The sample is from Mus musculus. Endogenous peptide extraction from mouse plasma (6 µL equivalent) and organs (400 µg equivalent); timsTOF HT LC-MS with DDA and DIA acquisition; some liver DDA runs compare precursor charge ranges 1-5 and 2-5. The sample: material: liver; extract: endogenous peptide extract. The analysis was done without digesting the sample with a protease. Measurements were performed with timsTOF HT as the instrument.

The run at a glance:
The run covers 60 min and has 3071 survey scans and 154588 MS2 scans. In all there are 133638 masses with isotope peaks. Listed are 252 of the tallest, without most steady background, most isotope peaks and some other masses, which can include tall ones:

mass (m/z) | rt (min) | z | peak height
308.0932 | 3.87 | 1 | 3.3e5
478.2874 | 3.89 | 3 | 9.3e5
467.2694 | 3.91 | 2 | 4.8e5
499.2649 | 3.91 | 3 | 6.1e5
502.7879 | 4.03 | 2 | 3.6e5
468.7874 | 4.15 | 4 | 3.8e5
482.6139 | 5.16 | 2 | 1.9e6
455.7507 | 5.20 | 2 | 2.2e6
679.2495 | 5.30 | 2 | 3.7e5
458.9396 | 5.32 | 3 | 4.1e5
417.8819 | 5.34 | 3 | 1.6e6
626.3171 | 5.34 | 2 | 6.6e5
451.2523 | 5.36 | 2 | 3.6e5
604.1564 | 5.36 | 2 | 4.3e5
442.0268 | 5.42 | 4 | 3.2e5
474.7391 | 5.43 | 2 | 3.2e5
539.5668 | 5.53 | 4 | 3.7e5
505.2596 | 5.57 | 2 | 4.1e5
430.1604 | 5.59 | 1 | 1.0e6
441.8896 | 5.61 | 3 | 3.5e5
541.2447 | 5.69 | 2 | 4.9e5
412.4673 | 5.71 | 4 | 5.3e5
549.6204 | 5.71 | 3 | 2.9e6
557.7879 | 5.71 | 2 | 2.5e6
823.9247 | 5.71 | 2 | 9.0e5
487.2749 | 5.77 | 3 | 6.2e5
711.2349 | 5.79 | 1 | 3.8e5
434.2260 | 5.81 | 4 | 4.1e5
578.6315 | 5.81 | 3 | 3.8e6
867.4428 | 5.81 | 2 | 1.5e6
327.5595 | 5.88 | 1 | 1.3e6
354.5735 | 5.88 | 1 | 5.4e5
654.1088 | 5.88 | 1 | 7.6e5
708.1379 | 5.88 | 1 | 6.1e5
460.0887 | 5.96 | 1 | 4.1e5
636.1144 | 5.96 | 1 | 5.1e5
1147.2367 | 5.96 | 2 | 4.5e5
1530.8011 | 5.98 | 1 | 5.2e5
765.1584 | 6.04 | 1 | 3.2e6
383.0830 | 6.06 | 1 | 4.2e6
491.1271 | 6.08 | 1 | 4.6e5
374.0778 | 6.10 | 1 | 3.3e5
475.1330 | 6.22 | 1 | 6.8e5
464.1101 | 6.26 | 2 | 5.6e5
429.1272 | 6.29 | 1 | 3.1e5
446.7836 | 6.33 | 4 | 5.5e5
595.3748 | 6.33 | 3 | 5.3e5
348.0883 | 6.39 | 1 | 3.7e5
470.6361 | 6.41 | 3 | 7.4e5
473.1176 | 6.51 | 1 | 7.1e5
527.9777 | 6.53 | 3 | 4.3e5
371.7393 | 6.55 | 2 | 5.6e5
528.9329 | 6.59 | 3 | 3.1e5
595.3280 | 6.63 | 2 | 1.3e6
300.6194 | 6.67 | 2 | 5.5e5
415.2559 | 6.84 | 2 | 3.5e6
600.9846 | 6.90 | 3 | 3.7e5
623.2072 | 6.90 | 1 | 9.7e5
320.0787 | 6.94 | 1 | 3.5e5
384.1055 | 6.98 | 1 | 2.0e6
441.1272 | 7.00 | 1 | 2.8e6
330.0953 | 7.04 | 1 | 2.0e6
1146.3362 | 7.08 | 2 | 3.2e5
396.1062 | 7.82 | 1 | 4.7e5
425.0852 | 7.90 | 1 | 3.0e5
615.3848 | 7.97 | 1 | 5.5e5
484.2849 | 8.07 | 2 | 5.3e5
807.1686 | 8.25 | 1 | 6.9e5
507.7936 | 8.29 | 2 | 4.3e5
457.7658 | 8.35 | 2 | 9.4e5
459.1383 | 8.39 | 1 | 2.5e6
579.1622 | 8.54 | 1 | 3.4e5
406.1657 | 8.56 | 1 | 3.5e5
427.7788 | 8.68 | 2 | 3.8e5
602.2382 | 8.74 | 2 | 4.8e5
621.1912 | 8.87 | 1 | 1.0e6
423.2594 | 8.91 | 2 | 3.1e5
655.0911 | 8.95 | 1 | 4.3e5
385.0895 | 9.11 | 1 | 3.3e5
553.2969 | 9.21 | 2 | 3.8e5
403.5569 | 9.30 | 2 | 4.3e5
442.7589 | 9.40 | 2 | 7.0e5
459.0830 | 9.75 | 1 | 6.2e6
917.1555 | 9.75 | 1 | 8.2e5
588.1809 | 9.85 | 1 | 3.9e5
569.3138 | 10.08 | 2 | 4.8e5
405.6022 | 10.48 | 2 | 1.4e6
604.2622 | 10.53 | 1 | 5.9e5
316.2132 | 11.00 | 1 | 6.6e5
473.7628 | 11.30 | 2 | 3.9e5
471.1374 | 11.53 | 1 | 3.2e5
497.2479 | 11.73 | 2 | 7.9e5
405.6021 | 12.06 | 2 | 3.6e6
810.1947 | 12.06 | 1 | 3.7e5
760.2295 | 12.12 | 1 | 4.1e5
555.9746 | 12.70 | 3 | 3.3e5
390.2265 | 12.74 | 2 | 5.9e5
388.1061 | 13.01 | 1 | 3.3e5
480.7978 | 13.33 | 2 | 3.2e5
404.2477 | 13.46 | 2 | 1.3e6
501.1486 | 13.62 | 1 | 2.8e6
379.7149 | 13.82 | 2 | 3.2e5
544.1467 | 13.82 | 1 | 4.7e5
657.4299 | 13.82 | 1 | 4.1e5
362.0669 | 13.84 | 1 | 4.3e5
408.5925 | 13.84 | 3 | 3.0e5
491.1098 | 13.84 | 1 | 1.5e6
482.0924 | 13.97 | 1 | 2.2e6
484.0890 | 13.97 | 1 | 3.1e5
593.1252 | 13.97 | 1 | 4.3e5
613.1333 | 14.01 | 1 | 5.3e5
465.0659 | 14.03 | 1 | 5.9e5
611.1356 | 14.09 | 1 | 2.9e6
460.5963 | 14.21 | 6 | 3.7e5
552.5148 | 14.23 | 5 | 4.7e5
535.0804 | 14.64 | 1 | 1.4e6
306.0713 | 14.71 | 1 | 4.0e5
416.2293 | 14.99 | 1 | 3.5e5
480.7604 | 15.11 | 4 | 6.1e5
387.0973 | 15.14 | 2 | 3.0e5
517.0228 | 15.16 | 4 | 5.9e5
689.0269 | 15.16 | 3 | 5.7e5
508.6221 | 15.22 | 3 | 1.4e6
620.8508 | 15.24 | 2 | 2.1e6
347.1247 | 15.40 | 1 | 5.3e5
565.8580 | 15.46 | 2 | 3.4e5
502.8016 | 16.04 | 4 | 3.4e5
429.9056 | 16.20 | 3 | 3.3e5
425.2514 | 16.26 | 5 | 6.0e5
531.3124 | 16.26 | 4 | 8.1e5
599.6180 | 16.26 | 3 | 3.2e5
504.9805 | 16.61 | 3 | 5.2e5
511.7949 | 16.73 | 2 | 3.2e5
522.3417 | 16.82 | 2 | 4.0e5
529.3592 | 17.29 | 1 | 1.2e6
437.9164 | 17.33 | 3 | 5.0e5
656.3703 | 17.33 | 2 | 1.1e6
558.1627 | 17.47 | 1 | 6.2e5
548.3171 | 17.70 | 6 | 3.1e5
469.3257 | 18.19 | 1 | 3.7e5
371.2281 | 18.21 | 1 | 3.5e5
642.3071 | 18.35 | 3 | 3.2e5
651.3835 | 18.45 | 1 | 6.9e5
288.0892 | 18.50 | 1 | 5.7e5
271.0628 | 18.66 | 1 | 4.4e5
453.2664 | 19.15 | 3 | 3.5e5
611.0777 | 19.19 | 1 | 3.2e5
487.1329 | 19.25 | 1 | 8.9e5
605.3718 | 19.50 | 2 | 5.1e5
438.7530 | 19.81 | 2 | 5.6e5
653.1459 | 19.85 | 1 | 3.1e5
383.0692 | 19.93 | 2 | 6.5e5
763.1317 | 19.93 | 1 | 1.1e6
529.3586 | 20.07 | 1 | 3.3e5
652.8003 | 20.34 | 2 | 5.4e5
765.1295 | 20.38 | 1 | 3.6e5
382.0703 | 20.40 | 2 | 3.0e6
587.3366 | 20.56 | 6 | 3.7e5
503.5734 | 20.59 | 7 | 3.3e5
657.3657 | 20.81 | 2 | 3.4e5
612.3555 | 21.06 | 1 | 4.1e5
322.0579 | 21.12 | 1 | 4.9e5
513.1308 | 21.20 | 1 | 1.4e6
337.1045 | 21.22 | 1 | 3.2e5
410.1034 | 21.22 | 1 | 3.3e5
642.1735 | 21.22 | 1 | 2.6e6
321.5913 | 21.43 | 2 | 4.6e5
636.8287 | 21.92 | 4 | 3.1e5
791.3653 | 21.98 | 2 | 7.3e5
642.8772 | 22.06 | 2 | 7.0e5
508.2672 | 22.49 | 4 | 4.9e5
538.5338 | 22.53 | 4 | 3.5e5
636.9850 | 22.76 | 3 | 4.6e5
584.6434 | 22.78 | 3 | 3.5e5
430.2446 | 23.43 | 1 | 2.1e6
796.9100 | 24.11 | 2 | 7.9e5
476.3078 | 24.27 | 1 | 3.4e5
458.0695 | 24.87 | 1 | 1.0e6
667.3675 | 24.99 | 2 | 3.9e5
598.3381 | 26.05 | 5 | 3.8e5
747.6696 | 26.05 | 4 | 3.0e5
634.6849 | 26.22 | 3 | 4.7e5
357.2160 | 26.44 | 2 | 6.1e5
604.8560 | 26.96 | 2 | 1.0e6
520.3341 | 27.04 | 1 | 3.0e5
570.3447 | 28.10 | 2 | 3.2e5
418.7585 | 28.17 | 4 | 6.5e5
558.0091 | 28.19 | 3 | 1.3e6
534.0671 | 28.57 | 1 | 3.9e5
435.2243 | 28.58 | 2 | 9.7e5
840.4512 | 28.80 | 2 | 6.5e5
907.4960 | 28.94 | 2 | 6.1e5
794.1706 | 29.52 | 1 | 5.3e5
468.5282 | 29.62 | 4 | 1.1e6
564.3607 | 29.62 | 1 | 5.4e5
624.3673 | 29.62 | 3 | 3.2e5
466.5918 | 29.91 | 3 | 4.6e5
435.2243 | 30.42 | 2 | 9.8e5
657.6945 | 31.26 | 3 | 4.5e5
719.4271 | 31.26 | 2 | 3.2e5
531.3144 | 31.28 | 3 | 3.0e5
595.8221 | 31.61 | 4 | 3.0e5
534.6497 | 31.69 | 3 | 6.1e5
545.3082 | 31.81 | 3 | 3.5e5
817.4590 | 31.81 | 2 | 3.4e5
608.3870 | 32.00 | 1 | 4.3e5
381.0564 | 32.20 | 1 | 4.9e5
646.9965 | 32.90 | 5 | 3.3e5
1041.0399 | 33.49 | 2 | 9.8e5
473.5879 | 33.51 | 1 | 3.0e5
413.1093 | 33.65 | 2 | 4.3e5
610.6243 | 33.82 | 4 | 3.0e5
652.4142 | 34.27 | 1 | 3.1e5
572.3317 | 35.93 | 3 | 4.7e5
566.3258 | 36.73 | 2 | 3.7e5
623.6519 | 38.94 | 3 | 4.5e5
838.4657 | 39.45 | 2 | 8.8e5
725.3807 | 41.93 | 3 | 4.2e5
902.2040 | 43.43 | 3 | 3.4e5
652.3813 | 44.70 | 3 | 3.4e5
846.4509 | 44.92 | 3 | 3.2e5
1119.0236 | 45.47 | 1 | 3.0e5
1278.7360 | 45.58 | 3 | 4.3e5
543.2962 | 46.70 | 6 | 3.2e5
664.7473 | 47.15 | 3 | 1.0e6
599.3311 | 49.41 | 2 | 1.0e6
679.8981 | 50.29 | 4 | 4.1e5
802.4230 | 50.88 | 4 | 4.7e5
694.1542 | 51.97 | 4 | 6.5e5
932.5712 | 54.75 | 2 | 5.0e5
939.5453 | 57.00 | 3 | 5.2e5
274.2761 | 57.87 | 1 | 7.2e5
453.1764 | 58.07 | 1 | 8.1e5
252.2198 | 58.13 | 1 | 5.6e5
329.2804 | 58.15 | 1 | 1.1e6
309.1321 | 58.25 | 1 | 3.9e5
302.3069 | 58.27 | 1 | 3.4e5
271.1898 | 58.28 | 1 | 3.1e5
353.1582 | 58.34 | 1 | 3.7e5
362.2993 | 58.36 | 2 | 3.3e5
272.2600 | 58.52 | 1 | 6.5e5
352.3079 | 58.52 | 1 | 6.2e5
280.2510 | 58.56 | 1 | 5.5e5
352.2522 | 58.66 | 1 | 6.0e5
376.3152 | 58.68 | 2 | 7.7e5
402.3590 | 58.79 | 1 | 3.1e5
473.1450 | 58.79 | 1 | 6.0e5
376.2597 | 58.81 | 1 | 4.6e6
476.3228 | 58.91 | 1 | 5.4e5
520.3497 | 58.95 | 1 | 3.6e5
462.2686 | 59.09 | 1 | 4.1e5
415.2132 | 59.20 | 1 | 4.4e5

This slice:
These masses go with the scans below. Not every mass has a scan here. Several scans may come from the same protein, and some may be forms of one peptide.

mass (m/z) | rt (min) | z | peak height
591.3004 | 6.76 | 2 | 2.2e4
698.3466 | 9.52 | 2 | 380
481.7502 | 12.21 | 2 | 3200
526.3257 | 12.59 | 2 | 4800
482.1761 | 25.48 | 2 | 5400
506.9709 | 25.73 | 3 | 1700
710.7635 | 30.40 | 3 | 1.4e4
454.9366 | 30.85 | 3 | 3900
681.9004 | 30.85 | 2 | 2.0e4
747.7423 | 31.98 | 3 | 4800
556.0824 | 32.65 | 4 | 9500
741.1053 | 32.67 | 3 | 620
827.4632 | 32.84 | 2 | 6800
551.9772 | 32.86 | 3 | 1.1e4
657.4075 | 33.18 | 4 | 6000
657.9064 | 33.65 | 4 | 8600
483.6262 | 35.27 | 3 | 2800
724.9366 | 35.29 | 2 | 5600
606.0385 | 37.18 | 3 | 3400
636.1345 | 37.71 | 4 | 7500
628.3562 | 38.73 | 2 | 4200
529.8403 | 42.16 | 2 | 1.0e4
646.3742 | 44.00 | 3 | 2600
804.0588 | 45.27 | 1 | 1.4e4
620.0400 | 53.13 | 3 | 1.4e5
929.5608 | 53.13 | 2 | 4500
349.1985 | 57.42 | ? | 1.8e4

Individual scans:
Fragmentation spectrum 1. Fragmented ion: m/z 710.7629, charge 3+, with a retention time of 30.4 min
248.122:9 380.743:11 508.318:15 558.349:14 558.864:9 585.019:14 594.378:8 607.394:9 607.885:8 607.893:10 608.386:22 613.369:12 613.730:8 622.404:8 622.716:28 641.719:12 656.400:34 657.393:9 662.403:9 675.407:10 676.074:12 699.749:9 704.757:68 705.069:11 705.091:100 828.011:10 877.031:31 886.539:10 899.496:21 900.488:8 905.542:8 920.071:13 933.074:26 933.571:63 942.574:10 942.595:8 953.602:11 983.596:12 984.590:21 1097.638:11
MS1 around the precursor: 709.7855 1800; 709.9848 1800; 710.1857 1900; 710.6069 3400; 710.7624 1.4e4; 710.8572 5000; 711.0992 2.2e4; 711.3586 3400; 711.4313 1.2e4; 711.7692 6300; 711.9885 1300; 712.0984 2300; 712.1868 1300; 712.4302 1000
Ions assigned: 248.12 y3 +TGA | 899.50 y9 | 1097.64 y11 +VV | 613.37 y12 2+ +K | 905.54 b8 | 508.32 b9-H2O 2+ | 558.35 b10-NH3 2+ | 607.39 b11-H2O 2+ | 607.89 b11-NH3 2+ | 656.40 b12-NH3 2+ | 877.03 b16-NH3 2+ | 933.07 b17-H2O 2+ | 933.57 b17-NH3 2+ | 983.60 b18-H2O 2+ | 704.76 precursor-H2O 3+ | 705.09 precursor-NH3 3+ | 607.89 b11-H2O 2+ iso1
First choice: QPEKPIVLKVVPRDAVITGA, low

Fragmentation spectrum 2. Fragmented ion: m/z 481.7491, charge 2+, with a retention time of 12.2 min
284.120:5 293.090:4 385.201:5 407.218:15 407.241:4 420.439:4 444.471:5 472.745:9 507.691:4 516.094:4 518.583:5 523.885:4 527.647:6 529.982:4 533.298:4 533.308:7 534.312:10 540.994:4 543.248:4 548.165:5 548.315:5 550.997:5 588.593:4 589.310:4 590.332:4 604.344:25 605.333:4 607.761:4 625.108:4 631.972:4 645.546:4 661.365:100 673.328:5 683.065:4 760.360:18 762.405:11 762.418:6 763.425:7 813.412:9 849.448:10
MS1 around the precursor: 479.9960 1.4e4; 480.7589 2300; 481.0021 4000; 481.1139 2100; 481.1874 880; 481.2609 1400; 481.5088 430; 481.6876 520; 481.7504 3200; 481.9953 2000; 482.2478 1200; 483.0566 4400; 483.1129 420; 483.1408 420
Ions assigned: 533.31 y5 | 604.34 y6 +A | 661.37 y7 +G | 762.41 y8 +T | 849.45 y9 +S | 673.33 b7 | 760.36 b8 +S | 472.75 precursor-H2O 2+
First choice: (+42.01)-ASTGASRSLA, high

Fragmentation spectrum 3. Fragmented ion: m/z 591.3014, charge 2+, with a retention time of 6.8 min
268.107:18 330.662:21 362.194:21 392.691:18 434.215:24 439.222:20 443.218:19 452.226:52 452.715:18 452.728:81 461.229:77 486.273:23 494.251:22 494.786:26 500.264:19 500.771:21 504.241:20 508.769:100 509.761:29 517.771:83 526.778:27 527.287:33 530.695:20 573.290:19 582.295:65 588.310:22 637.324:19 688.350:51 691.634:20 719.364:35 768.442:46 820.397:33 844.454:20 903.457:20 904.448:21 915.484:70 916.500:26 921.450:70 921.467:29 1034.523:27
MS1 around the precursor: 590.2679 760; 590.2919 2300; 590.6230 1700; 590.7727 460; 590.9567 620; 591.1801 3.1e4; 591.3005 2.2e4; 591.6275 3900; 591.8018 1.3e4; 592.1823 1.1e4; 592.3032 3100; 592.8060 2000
Ions assigned: 362.19 y3 +TLE | 688.35 y6 +PQT | 844.45 y7 +R | 915.48 y8 +A | 526.78 y9 2+ +H | 494.25 b4 | 719.36 b6 +PQ | 820.40 b7 +T | 921.45 b8 +T | 461.23 b8 2+ | 1034.52 b9 +L | 517.77 b9 2+ | 573.29 b5-H2O | 903.46 b8-H2O | 452.23 b8-H2O 2+ | 452.72 b8-NH3 2+ | 508.77 b9-H2O 2+ | 582.30 precursor-H2O 2+
First choice: EHARPQTTLE, high

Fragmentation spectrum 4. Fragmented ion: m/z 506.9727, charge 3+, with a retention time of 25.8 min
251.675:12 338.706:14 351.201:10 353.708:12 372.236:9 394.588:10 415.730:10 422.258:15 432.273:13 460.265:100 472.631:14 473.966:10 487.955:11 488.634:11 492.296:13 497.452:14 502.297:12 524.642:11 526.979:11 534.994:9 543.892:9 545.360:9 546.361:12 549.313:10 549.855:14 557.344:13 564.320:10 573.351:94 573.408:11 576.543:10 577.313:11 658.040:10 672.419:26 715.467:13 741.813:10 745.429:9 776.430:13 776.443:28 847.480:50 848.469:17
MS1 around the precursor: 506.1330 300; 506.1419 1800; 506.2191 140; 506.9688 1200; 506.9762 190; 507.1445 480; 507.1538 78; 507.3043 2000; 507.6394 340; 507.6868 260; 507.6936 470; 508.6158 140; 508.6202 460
Ions assigned: 577.31 y5 | 776.44 y7 +AK | 847.48 y8 +A | 460.27 b4 | 573.35 b5 +I | 672.42 b6 +V | 372.24 b7 2+ +A | 549.86 b10 2+ +AKR | 415.73 y8-NH3 2+ | 432.27 a4 | 545.36 a5
First choice: RGVFIVAAKRTPFG, fairly high

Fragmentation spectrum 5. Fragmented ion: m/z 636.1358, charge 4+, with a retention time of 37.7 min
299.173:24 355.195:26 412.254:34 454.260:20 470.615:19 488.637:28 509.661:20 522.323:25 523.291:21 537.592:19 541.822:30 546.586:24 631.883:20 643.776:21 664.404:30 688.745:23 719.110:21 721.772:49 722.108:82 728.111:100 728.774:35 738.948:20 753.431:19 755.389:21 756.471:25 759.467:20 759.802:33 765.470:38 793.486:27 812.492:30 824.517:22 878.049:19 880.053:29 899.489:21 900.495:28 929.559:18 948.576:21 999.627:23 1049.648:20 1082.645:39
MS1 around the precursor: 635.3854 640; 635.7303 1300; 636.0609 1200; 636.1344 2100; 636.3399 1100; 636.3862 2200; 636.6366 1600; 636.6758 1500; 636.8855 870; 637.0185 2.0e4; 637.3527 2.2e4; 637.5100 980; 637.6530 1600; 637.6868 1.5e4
Ions assigned: 899.49 y9 | 824.52 y16 2+ | 299.17 b3 +QGL | 412.25 b4 +L | 948.58 b17 2+ | 765.47 b21 3+ | 880.05 y17-NH3 2+ | 523.29 b5-NH3 | 1082.65 b20-NH3 2+ | 631.88 precursor-NH3 4+ | 355.20 internal PEK | 664.40 internal PEKPIV
First choice: QGLLQPEKPIVLKVVPRDAVITGA, low; alternatively QGILQPEKPIVLKVVPRDAVITGA, low
Leucine and isoleucine cannot be told apart here.

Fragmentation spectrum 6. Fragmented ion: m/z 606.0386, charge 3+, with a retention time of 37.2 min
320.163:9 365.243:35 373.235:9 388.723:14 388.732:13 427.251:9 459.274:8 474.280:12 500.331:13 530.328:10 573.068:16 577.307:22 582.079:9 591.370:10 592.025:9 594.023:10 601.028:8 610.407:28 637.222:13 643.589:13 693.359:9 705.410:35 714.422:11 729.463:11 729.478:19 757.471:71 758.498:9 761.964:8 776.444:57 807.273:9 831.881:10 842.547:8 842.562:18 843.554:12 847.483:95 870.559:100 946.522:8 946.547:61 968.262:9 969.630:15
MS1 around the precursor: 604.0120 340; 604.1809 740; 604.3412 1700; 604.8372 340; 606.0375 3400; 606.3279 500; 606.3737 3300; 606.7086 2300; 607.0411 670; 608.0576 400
Against scan 4, the neutral mass is about 297.20 Da heavier. Shared peaks include scan 4's y5, y7 and y8. Moved by the same mass: that scan's b4 to 757.47 (b7 here), b5 to 870.56 (b8 here), b6 to 969.63 (b9 here).
Ions assigned: 320.16 y3 +PFG | 577.31 y5 +RT | 705.41 y6 +K | 776.44 y7 +A | 388.72 y7 2+ | 847.48 y8 +A | 946.55 y9 +V | 530.33 y10 2+ +I | 610.41 b6 | 757.47 b7 +F | 870.56 b8 +I | 969.63 b9 +V | 729.48 a7 | 842.56 a8
First choice: ALLRGVFIVAAKRTPFG, high

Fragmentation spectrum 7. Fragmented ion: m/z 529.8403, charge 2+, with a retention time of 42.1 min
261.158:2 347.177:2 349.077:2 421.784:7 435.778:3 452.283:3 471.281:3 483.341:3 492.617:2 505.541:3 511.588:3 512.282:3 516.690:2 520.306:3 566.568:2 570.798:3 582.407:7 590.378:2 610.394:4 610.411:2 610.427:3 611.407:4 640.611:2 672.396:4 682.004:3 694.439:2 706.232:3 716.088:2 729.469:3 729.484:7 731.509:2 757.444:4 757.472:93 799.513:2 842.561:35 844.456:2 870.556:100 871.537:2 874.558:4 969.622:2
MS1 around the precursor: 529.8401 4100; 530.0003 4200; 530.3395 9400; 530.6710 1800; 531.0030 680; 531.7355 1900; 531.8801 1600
Relative to scan 6, the neutral mass is about 757.43 Da lighter. Shared peaks include scan 6's b6, b7, b8 and b9.
Ions assigned: 874.56 y8 | 610.41 b6 | 757.47 b7 +F | 870.56 b8 +I | 435.78 b8 2+ | 969.62 b9 +V | 582.41 a6 | 842.56 a8 | 261.16 internal FI
First choice: ALLRGVFIVA, high

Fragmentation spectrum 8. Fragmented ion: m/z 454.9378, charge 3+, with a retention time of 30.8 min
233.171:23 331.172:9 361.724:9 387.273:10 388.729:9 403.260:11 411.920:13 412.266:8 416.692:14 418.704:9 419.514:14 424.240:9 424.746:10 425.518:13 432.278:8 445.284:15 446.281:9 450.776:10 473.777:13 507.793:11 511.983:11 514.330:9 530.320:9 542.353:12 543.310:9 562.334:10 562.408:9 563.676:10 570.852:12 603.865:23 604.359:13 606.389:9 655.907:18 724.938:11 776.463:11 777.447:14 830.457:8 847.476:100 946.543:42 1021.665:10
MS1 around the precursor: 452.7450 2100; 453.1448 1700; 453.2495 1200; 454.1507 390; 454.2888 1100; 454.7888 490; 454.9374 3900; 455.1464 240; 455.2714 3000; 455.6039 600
Compared with scan 6, this peptide measures about 453.30 Da lighter. Recurring here: scan 6's y7 2+, y8, y9 and y10 2+.
Ions assigned: 388.73 y7 2+ | 847.48 y8 +A | 424.24 y8 2+ | 946.54 y9 +V | 473.78 y9 2+ | 530.32 y10 2+ +I | 603.87 y11 2+ +F | 570.85 b11 2+ | 830.46 y8-NH3 | 562.33 b11-NH3 2+
First choice: GVFIVAAKRTPFG, high

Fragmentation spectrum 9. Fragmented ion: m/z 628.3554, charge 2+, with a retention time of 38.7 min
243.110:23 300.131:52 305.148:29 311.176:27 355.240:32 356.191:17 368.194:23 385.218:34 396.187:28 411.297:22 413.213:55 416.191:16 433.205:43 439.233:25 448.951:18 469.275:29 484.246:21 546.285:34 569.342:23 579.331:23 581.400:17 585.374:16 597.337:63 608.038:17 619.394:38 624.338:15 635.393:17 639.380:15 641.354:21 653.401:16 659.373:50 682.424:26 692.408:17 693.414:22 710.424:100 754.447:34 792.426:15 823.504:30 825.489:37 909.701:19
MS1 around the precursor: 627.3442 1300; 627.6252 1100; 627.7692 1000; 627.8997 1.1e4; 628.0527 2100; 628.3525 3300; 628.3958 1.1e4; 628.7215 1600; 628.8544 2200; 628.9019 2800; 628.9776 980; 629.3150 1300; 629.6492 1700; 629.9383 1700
Ions assigned: 305.15 y3 +NTA | 433.21 y4 +Q | 546.29 y5 +I | 659.37 y6 +I | 243.11 b3 +GGQ | 300.13 b4 +G | 413.21 b5 +I | 484.25 b6 +A | 597.34 b7 +L | 710.42 b8 +I | 823.50 b9 +I | 641.35 y6-H2O | 754.45 y7-H2O | 825.49 y8-H2O | 396.19 b5-NH3 | 579.33 b7-H2O | 692.41 b8-H2O | 385.22 a5 | 569.34 a7 | 682.42 a8 | 356.19 internal IQN | 411.30 internal IALI | 469.28 internal IIQN
First choice: GGQGIALIIQNTA, high

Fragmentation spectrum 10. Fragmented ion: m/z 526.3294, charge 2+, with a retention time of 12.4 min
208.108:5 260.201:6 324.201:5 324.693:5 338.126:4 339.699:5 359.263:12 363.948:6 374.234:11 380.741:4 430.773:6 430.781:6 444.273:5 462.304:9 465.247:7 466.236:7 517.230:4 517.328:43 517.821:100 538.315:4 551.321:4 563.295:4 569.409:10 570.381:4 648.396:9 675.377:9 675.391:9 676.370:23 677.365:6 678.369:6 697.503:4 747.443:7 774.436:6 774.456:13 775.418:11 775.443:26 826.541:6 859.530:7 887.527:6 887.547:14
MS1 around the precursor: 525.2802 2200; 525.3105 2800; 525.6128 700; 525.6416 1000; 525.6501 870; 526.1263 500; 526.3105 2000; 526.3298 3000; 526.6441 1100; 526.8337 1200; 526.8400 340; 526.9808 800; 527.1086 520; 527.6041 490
Ions assigned: 260.20 y2 +LK | 359.26 y3 +V | 569.41 y5 +PI | 697.50 y6 +K | 826.54 y7 +E | 462.30 y8 2+ +P | 208.11 b2-H2O | 465.25 b4-H2O | 466.24 b4-NH3 | 563.30 b5-NH3 | 675.38 b6-H2O | 676.37 b6-NH3 | 774.46 b7-H2O | 775.44 b7-NH3 | 887.53 b8-H2O | 444.27 b8-H2O 2+ | 517.33 precursor-H2O 2+ | 517.82 precursor-NH3 2+
First choice: QPEKPIVLK, high

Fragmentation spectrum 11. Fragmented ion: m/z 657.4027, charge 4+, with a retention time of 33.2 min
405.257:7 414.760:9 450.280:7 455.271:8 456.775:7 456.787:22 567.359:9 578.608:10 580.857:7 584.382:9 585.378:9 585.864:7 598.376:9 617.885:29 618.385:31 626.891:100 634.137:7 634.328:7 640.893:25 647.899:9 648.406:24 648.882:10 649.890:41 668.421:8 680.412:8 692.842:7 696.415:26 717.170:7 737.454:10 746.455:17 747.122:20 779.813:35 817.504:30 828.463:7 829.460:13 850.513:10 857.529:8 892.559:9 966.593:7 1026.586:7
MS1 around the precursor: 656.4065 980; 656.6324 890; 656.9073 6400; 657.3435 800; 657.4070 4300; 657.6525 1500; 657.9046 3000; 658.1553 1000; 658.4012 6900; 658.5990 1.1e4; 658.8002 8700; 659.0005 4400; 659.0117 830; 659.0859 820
Ions assigned: 828.46 y8 | 1026.59 y10 +VV | 455.27 b4 | 696.42 b6 +LQ | 680.41 b12 2+ | 567.36 b15 3+ +LKV | 779.81 b21 3+ | 817.50 b22 3+ +I | 668.42 a6
First choice: RQGLLQPEKPIVLKVVPRDAVITG, low; alternatively RQGILQPEKPIVLKVVPRDAVITG, low
Leucine and isoleucine cannot be told apart here.

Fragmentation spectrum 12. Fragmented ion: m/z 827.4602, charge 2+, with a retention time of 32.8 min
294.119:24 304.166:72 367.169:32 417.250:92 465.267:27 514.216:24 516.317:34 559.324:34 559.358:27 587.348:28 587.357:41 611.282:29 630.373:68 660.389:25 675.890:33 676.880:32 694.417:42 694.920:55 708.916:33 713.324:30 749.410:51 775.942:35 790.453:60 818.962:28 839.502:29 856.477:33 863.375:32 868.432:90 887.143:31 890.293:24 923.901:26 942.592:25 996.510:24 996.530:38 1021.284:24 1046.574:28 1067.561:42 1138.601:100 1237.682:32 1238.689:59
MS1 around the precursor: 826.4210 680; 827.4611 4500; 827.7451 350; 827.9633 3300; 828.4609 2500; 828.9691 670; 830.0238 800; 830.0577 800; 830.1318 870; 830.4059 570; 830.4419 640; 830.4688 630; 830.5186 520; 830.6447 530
Relative to scan 8, this peptide measures about 291.11 Da heavier. Shifted by that mass, divided by the ion's charge: scan 8's y8 to 1138.60 (y11 here), y9 to 1237.68 (y12 here), y10 2+ to 675.89 (y13 2+ here), y11 2+ to 749.41 (y14 2+ here).
Ions assigned: 611.28 y6 | 868.43 y8 +RT | 996.53 y9 +K | 1067.56 y10 +A | 1138.60 y11 +A | 1237.68 y12 +V | 675.89 y13 2+ +I | 749.41 y14 2+ +F | 304.17 b3 +GVF | 417.25 b4 +I | 516.32 b5 +V | 587.36 b6 +A | 942.59 b9 +AKR | 559.36 a6
First choice: GVFIVAAKRTPFGAYG, high

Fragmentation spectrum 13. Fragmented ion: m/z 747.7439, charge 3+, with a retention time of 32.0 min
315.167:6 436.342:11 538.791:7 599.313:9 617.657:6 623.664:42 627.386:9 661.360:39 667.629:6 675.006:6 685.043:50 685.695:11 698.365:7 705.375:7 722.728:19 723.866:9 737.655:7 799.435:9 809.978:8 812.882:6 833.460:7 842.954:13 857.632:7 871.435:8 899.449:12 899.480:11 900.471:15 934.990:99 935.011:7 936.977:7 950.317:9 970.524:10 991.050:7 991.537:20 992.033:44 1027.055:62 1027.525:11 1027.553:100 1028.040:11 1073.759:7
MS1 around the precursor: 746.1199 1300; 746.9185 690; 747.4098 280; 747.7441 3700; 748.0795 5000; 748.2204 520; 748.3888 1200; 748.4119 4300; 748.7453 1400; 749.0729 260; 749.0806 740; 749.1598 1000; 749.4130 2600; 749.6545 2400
Ions assigned: 315.17 b3 +SVQ | 627.39 b6 +KAL | 970.52 b9 +DLD | 899.48 b18 2+ | 934.99 b19 2+ +A | 991.54 b20 2+ +I | 1027.06 b21 2+ +A | 992.03 b20 2+ iso1 | 1027.55 b21 2+ iso1
First choice: SVQKALDLDPSKTNVSGGAIALG, fairly high

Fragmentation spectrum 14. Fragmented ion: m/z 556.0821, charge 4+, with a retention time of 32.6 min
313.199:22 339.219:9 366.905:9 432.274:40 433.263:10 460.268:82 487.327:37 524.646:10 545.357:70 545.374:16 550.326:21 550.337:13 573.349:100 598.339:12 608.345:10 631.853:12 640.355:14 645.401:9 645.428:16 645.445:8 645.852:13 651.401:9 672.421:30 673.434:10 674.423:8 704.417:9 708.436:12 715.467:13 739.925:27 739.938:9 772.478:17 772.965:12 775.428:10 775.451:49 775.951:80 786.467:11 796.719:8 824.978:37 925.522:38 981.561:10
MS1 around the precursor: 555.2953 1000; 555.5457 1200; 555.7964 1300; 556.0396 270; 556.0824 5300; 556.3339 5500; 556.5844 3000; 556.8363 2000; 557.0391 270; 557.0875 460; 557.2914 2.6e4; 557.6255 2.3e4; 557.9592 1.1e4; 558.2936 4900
Relative to scan 4, the neutral mass is about 702.40 Da heavier. The peaks in common include that scan's b4, b5 and b6.
Ions assigned: 487.33 y5 | 925.52 y9 | 704.42 y13 2+ | 739.93 y14 2+ +A | 775.45 y15 2+ +A | 824.98 y16 2+ +V | 550.33 y16 3+ | 313.20 b3 +RGV | 460.27 b4 +F | 573.35 b5 +I | 672.42 b6 +V | 366.91 b10 3+ | 786.47 b15 2+ | 524.65 b15 3+ | 981.56 b19 2+ | 631.85 y12-NH3 2+ | 432.27 a4 | 545.36 a5 | 775.95 y15 2+ iso1
First choice: RGVFIVAAKRTPFGAYGGLLK, high

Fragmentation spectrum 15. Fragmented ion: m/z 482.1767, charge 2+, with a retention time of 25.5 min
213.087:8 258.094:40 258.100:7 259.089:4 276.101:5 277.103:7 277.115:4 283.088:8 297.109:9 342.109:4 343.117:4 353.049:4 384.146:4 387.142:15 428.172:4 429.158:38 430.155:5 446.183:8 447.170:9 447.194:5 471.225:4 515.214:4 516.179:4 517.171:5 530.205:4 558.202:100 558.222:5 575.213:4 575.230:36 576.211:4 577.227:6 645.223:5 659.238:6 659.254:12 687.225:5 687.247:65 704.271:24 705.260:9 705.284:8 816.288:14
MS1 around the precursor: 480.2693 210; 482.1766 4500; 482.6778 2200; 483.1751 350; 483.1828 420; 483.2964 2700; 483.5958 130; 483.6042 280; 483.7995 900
Ions assigned: 277.10 y2 +EE | 213.09 b2 +PD | 429.16 b4 +SE | 558.20 b5 +E | 687.25 b6 +E | 816.29 b7 +E | 259.09 y2-H2O | 517.17 y4-H2O | 530.21 a5 | 659.25 a6
First choice: PDSEEEEE, medium; alternatively PSDEEEEE, very low; alternatively EEEEESPD, very low
More than one sequence is compatible with the scan.

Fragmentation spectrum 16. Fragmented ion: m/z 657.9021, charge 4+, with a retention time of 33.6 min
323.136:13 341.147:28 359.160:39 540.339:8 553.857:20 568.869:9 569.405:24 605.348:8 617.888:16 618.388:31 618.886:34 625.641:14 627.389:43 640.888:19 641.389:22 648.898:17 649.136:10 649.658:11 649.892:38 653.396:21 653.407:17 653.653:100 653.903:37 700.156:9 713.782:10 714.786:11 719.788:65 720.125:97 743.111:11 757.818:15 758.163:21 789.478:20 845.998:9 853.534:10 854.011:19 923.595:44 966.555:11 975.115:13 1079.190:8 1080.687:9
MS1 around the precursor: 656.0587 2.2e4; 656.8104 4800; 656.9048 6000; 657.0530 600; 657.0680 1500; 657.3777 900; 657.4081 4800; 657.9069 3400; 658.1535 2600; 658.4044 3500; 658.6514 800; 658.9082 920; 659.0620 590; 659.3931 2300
Ions assigned: 569.41 y5 | 923.60 y8 +PEK | 540.34 y14 3+ | 853.53 y15 2+ +S | 1079.19 y19 2+ | 719.79 y19 3+ | 625.64 y22 4+ +TQI | 359.16 b3 +ETQ | 789.48 b14 2+ | 966.56 b17 2+ +QPE | 341.15 b3-H2O | 653.40 precursor-H2O 4+ | 653.65 precursor-NH3 4+ | 653.90 precursor-NH3 4+ iso1 | 720.13 y19 3+ iso1
First choice: ETQIPLKLSRQGLLQPEKPIVLK, low; alternatively ETQIPLKLSRQGILQPEKPIVLK, low
Leucine and isoleucine cannot be told apart here.

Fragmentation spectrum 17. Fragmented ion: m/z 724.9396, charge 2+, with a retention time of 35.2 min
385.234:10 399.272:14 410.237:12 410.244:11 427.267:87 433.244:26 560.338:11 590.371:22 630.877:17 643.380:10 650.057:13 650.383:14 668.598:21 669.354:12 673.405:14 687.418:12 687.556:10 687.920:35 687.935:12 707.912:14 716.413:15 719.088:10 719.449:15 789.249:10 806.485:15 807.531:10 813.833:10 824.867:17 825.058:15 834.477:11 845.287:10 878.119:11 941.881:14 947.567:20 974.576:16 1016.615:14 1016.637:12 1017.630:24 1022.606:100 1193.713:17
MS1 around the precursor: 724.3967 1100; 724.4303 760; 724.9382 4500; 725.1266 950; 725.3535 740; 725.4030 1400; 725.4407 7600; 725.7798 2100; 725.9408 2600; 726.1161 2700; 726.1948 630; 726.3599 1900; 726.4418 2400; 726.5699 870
Ions assigned: 433.24 y4 | 643.38 y6 +PL | 1022.61 y10 | 427.27 b4 | 806.49 b8 | 1016.62 b10 +PL | 630.88 b12 2+ +PF | 687.42 b13 2+ +L | 410.24 b4-NH3 | 399.27 a4 | 716.41 precursor-NH3 2+
First choice: KQGIPGPKPLPFLG, fairly high

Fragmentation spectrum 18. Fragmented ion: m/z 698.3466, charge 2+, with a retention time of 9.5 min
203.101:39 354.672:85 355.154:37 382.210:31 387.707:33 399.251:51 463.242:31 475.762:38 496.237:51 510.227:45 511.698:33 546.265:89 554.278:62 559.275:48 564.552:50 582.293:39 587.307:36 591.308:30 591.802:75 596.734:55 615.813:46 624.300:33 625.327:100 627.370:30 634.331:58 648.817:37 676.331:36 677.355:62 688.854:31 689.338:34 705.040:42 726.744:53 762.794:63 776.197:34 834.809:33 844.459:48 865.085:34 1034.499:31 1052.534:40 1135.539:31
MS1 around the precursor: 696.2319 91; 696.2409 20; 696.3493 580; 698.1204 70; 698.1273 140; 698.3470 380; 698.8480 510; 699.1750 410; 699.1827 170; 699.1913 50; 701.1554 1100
Compared with scan 3, the neutral mass is about 214.09 Da heavier. Shared peaks include scan 3's y7. Shifted by that mass: scan 3's b7 to 1034.50 (b9 here), b8 to 1135.54 (b10 here).
Ions assigned: 463.24 y4 | 591.31 y5 +Q | 844.46 y7 +RP | 1052.53 y9 +HA | 648.82 y11 2+ +DE | 354.67 b6 2+ | 1034.50 b9 +PQT | 1135.54 b10 +T | 582.29 y10-H2O 2+ | 559.28 b10-H2O 2+ | 615.81 b11-H2O 2+ | 689.34 precursor-H2O 2+
First choice: VDEHARPQTTLE, high

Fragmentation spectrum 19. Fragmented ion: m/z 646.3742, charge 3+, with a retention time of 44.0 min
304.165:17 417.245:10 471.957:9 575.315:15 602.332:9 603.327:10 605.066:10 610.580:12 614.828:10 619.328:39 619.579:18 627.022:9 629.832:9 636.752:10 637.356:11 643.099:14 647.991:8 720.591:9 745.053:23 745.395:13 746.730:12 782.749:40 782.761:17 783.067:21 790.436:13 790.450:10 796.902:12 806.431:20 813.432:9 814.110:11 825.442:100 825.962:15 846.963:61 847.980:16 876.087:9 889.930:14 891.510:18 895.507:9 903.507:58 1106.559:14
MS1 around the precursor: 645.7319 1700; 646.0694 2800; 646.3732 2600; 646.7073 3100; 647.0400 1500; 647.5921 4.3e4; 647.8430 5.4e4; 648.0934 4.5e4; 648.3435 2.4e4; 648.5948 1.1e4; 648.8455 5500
Ions assigned: 304.17 b3 +GVF | 417.25 b4 +I | 846.96 b17 2+ | 903.51 b18 2+ +L
First choice: GVFIVAAKRTPFGAYGGLL, low

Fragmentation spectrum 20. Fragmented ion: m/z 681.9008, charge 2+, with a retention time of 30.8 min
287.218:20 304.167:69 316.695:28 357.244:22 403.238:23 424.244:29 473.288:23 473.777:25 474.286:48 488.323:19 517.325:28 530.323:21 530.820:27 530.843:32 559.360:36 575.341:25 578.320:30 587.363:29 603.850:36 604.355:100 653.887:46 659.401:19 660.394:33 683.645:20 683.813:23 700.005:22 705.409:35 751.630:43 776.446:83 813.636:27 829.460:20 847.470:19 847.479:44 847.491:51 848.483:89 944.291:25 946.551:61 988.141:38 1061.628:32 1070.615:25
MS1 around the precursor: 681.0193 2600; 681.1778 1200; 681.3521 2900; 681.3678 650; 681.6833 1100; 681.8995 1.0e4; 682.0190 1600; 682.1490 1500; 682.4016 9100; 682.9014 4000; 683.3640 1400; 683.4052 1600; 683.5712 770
Same neutral mass as scan 8, in a different charge state and at about the same time. Shared peaks include scan 8's y8, y8 2+, y9, y9 2+, y10 2+ and y11 2+.
Ions assigned: 705.41 y6 | 776.45 y7 +A | 847.48 y8 +A | 424.24 y8 2+ | 946.55 y9 +V | 473.78 y9 2+ | 530.32 y10 2+ +I | 603.85 y11 2+ +F | 304.17 b3 +GVF | 587.36 b6 +IVA | 829.46 y8-H2O | 559.36 a6 | 530.82 y10 2+ iso1
First choice: GVFIVAAKRTPFG, high

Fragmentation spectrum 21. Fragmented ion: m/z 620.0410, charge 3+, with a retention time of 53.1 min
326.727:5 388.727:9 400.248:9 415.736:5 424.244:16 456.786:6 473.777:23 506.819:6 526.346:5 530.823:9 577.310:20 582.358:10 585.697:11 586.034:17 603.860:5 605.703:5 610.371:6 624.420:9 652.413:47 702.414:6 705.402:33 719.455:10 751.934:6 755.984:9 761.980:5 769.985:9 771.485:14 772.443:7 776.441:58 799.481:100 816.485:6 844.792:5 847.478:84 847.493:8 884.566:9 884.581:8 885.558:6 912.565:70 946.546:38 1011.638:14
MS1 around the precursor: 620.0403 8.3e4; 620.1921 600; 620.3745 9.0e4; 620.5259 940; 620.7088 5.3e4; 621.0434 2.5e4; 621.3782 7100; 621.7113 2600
Relative to scan 6, this peptide measures about 42.01 Da heavier. Shared peaks include scan 6's y5, y6, y7, y7 2+, y8 and y9. Shifted by that mass: that scan's b6 to 652.41, b7 to 799.48, b8 to 912.57, b9 to 1011.64.
Ions assigned: 577.31 y5 | 705.40 y6 +K | 776.44 y7 +A | 388.73 y7 2+ | 847.48 y8 +A | 424.24 y8 2+ | 946.55 y9 +V | 473.78 y9 2+ | 603.86 y11 2+ +FI | 816.49 y15 2+ | 582.36 y16 3+ +L | 652.41 b6 | 799.48 b7 +F | 400.25 b7 2+ | 912.57 b8 +I | 456.79 b8 2+ | 1011.64 b9 +V | 719.46 b13 2+ | 769.99 b14 2+ +T | 624.42 a6 | 771.49 a7 | 884.57 a8
First choice: (+42.01)-ALLRGVFIVAAKRTPFG, high

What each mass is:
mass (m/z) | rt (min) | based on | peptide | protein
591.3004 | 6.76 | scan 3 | EHARPQTTLE | Acaa2
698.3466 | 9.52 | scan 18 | VDEHARPQTTLE | Acaa2
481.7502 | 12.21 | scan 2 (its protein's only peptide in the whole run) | (+42.01)-ASTGASRSLA | Dpm1 (rests on one peptide)
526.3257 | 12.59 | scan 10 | QPEKPIVLK | Cyp3a11 (or a close relative)
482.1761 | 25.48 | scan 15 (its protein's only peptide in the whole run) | PDSEEEEE (uncertain) | Znf428, if the peptide is right (rests on one peptide)
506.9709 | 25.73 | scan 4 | RGVFIVAAKRTPFG | Acaa2
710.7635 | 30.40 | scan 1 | QPEKPIVLKVVPRDAVITGA (uncertain) | Cyp3a11, if the peptide is right
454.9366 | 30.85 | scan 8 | GVFIVAAKRTPFG | Acaa2
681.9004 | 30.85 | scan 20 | GVFIVAAKRTPFG | Acaa2
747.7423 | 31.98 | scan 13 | SVQKALDLDPSKTNVSGGAIALG | Acaa2
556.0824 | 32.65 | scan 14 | RGVFIVAAKRTPFGAYGGLLK | Acaa2
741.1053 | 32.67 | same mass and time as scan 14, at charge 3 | RGVFIVAAKRTPFGAYGGLLK | Acaa2
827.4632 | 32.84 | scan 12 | GVFIVAAKRTPFGAYG | Acaa2
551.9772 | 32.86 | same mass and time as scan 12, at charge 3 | GVFIVAAKRTPFGAYG | Acaa2
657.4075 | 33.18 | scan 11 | RQGLLQPEKPIVLKVVPRDAVITG (I or L uncertain) | Cyp3a11
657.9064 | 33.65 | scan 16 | ETQIPLKLSRQGLLQPEKPIVLK (I or L uncertain) | Cyp3a11 (or a close relative)
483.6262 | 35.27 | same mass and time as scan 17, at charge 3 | KQGIPGPKPLPFLG | Cyp3a11 (or a close relative)
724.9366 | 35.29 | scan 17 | KQGIPGPKPLPFLG | Cyp3a11 (or a close relative)
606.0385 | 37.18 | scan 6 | ALLRGVFIVAAKRTPFG | Acaa2
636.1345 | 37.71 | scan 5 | QGLLQPEKPIVLKVVPRDAVITGA (I or L uncertain) | Cyp3a11
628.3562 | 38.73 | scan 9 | GGQGIALIIQNTA | Acaa2
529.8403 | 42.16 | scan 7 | ALLRGVFIVA | Acaa2
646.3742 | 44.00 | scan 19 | GVFIVAAKRTPFGAYGGLL (uncertain) | Acaa2, if the peptide is right
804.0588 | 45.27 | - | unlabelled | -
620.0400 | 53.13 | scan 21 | (+42.01)-ALLRGVFIVAAKRTPFG | Acaa2
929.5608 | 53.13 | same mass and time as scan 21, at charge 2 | (+42.01)-ALLRGVFIVAAKRTPFG | Acaa2
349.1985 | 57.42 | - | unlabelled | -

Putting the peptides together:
- Scans 3, 4, 6, 7, 8, 9, 12, 13, 14, 18, 20 and 21: 10 peptides of 3-ketoacyl-CoA thiolase, mitochondrial (Acaa2, Q8BWT1). These scans cover residues 2-25, 219-230, 329-351 and 385-397 of its 397 residues. Scan 19 may belong here too.
- Scans 5, 10, 11, 16 and 17: 5 peptides of Cytochrome P450 3A11 (Cyp3a11, Q64459). These scans cover residues 35-48 and 471-504 of its 504 residues. 3 of the peptides could also come from a close relative. Scan 1 may belong here too.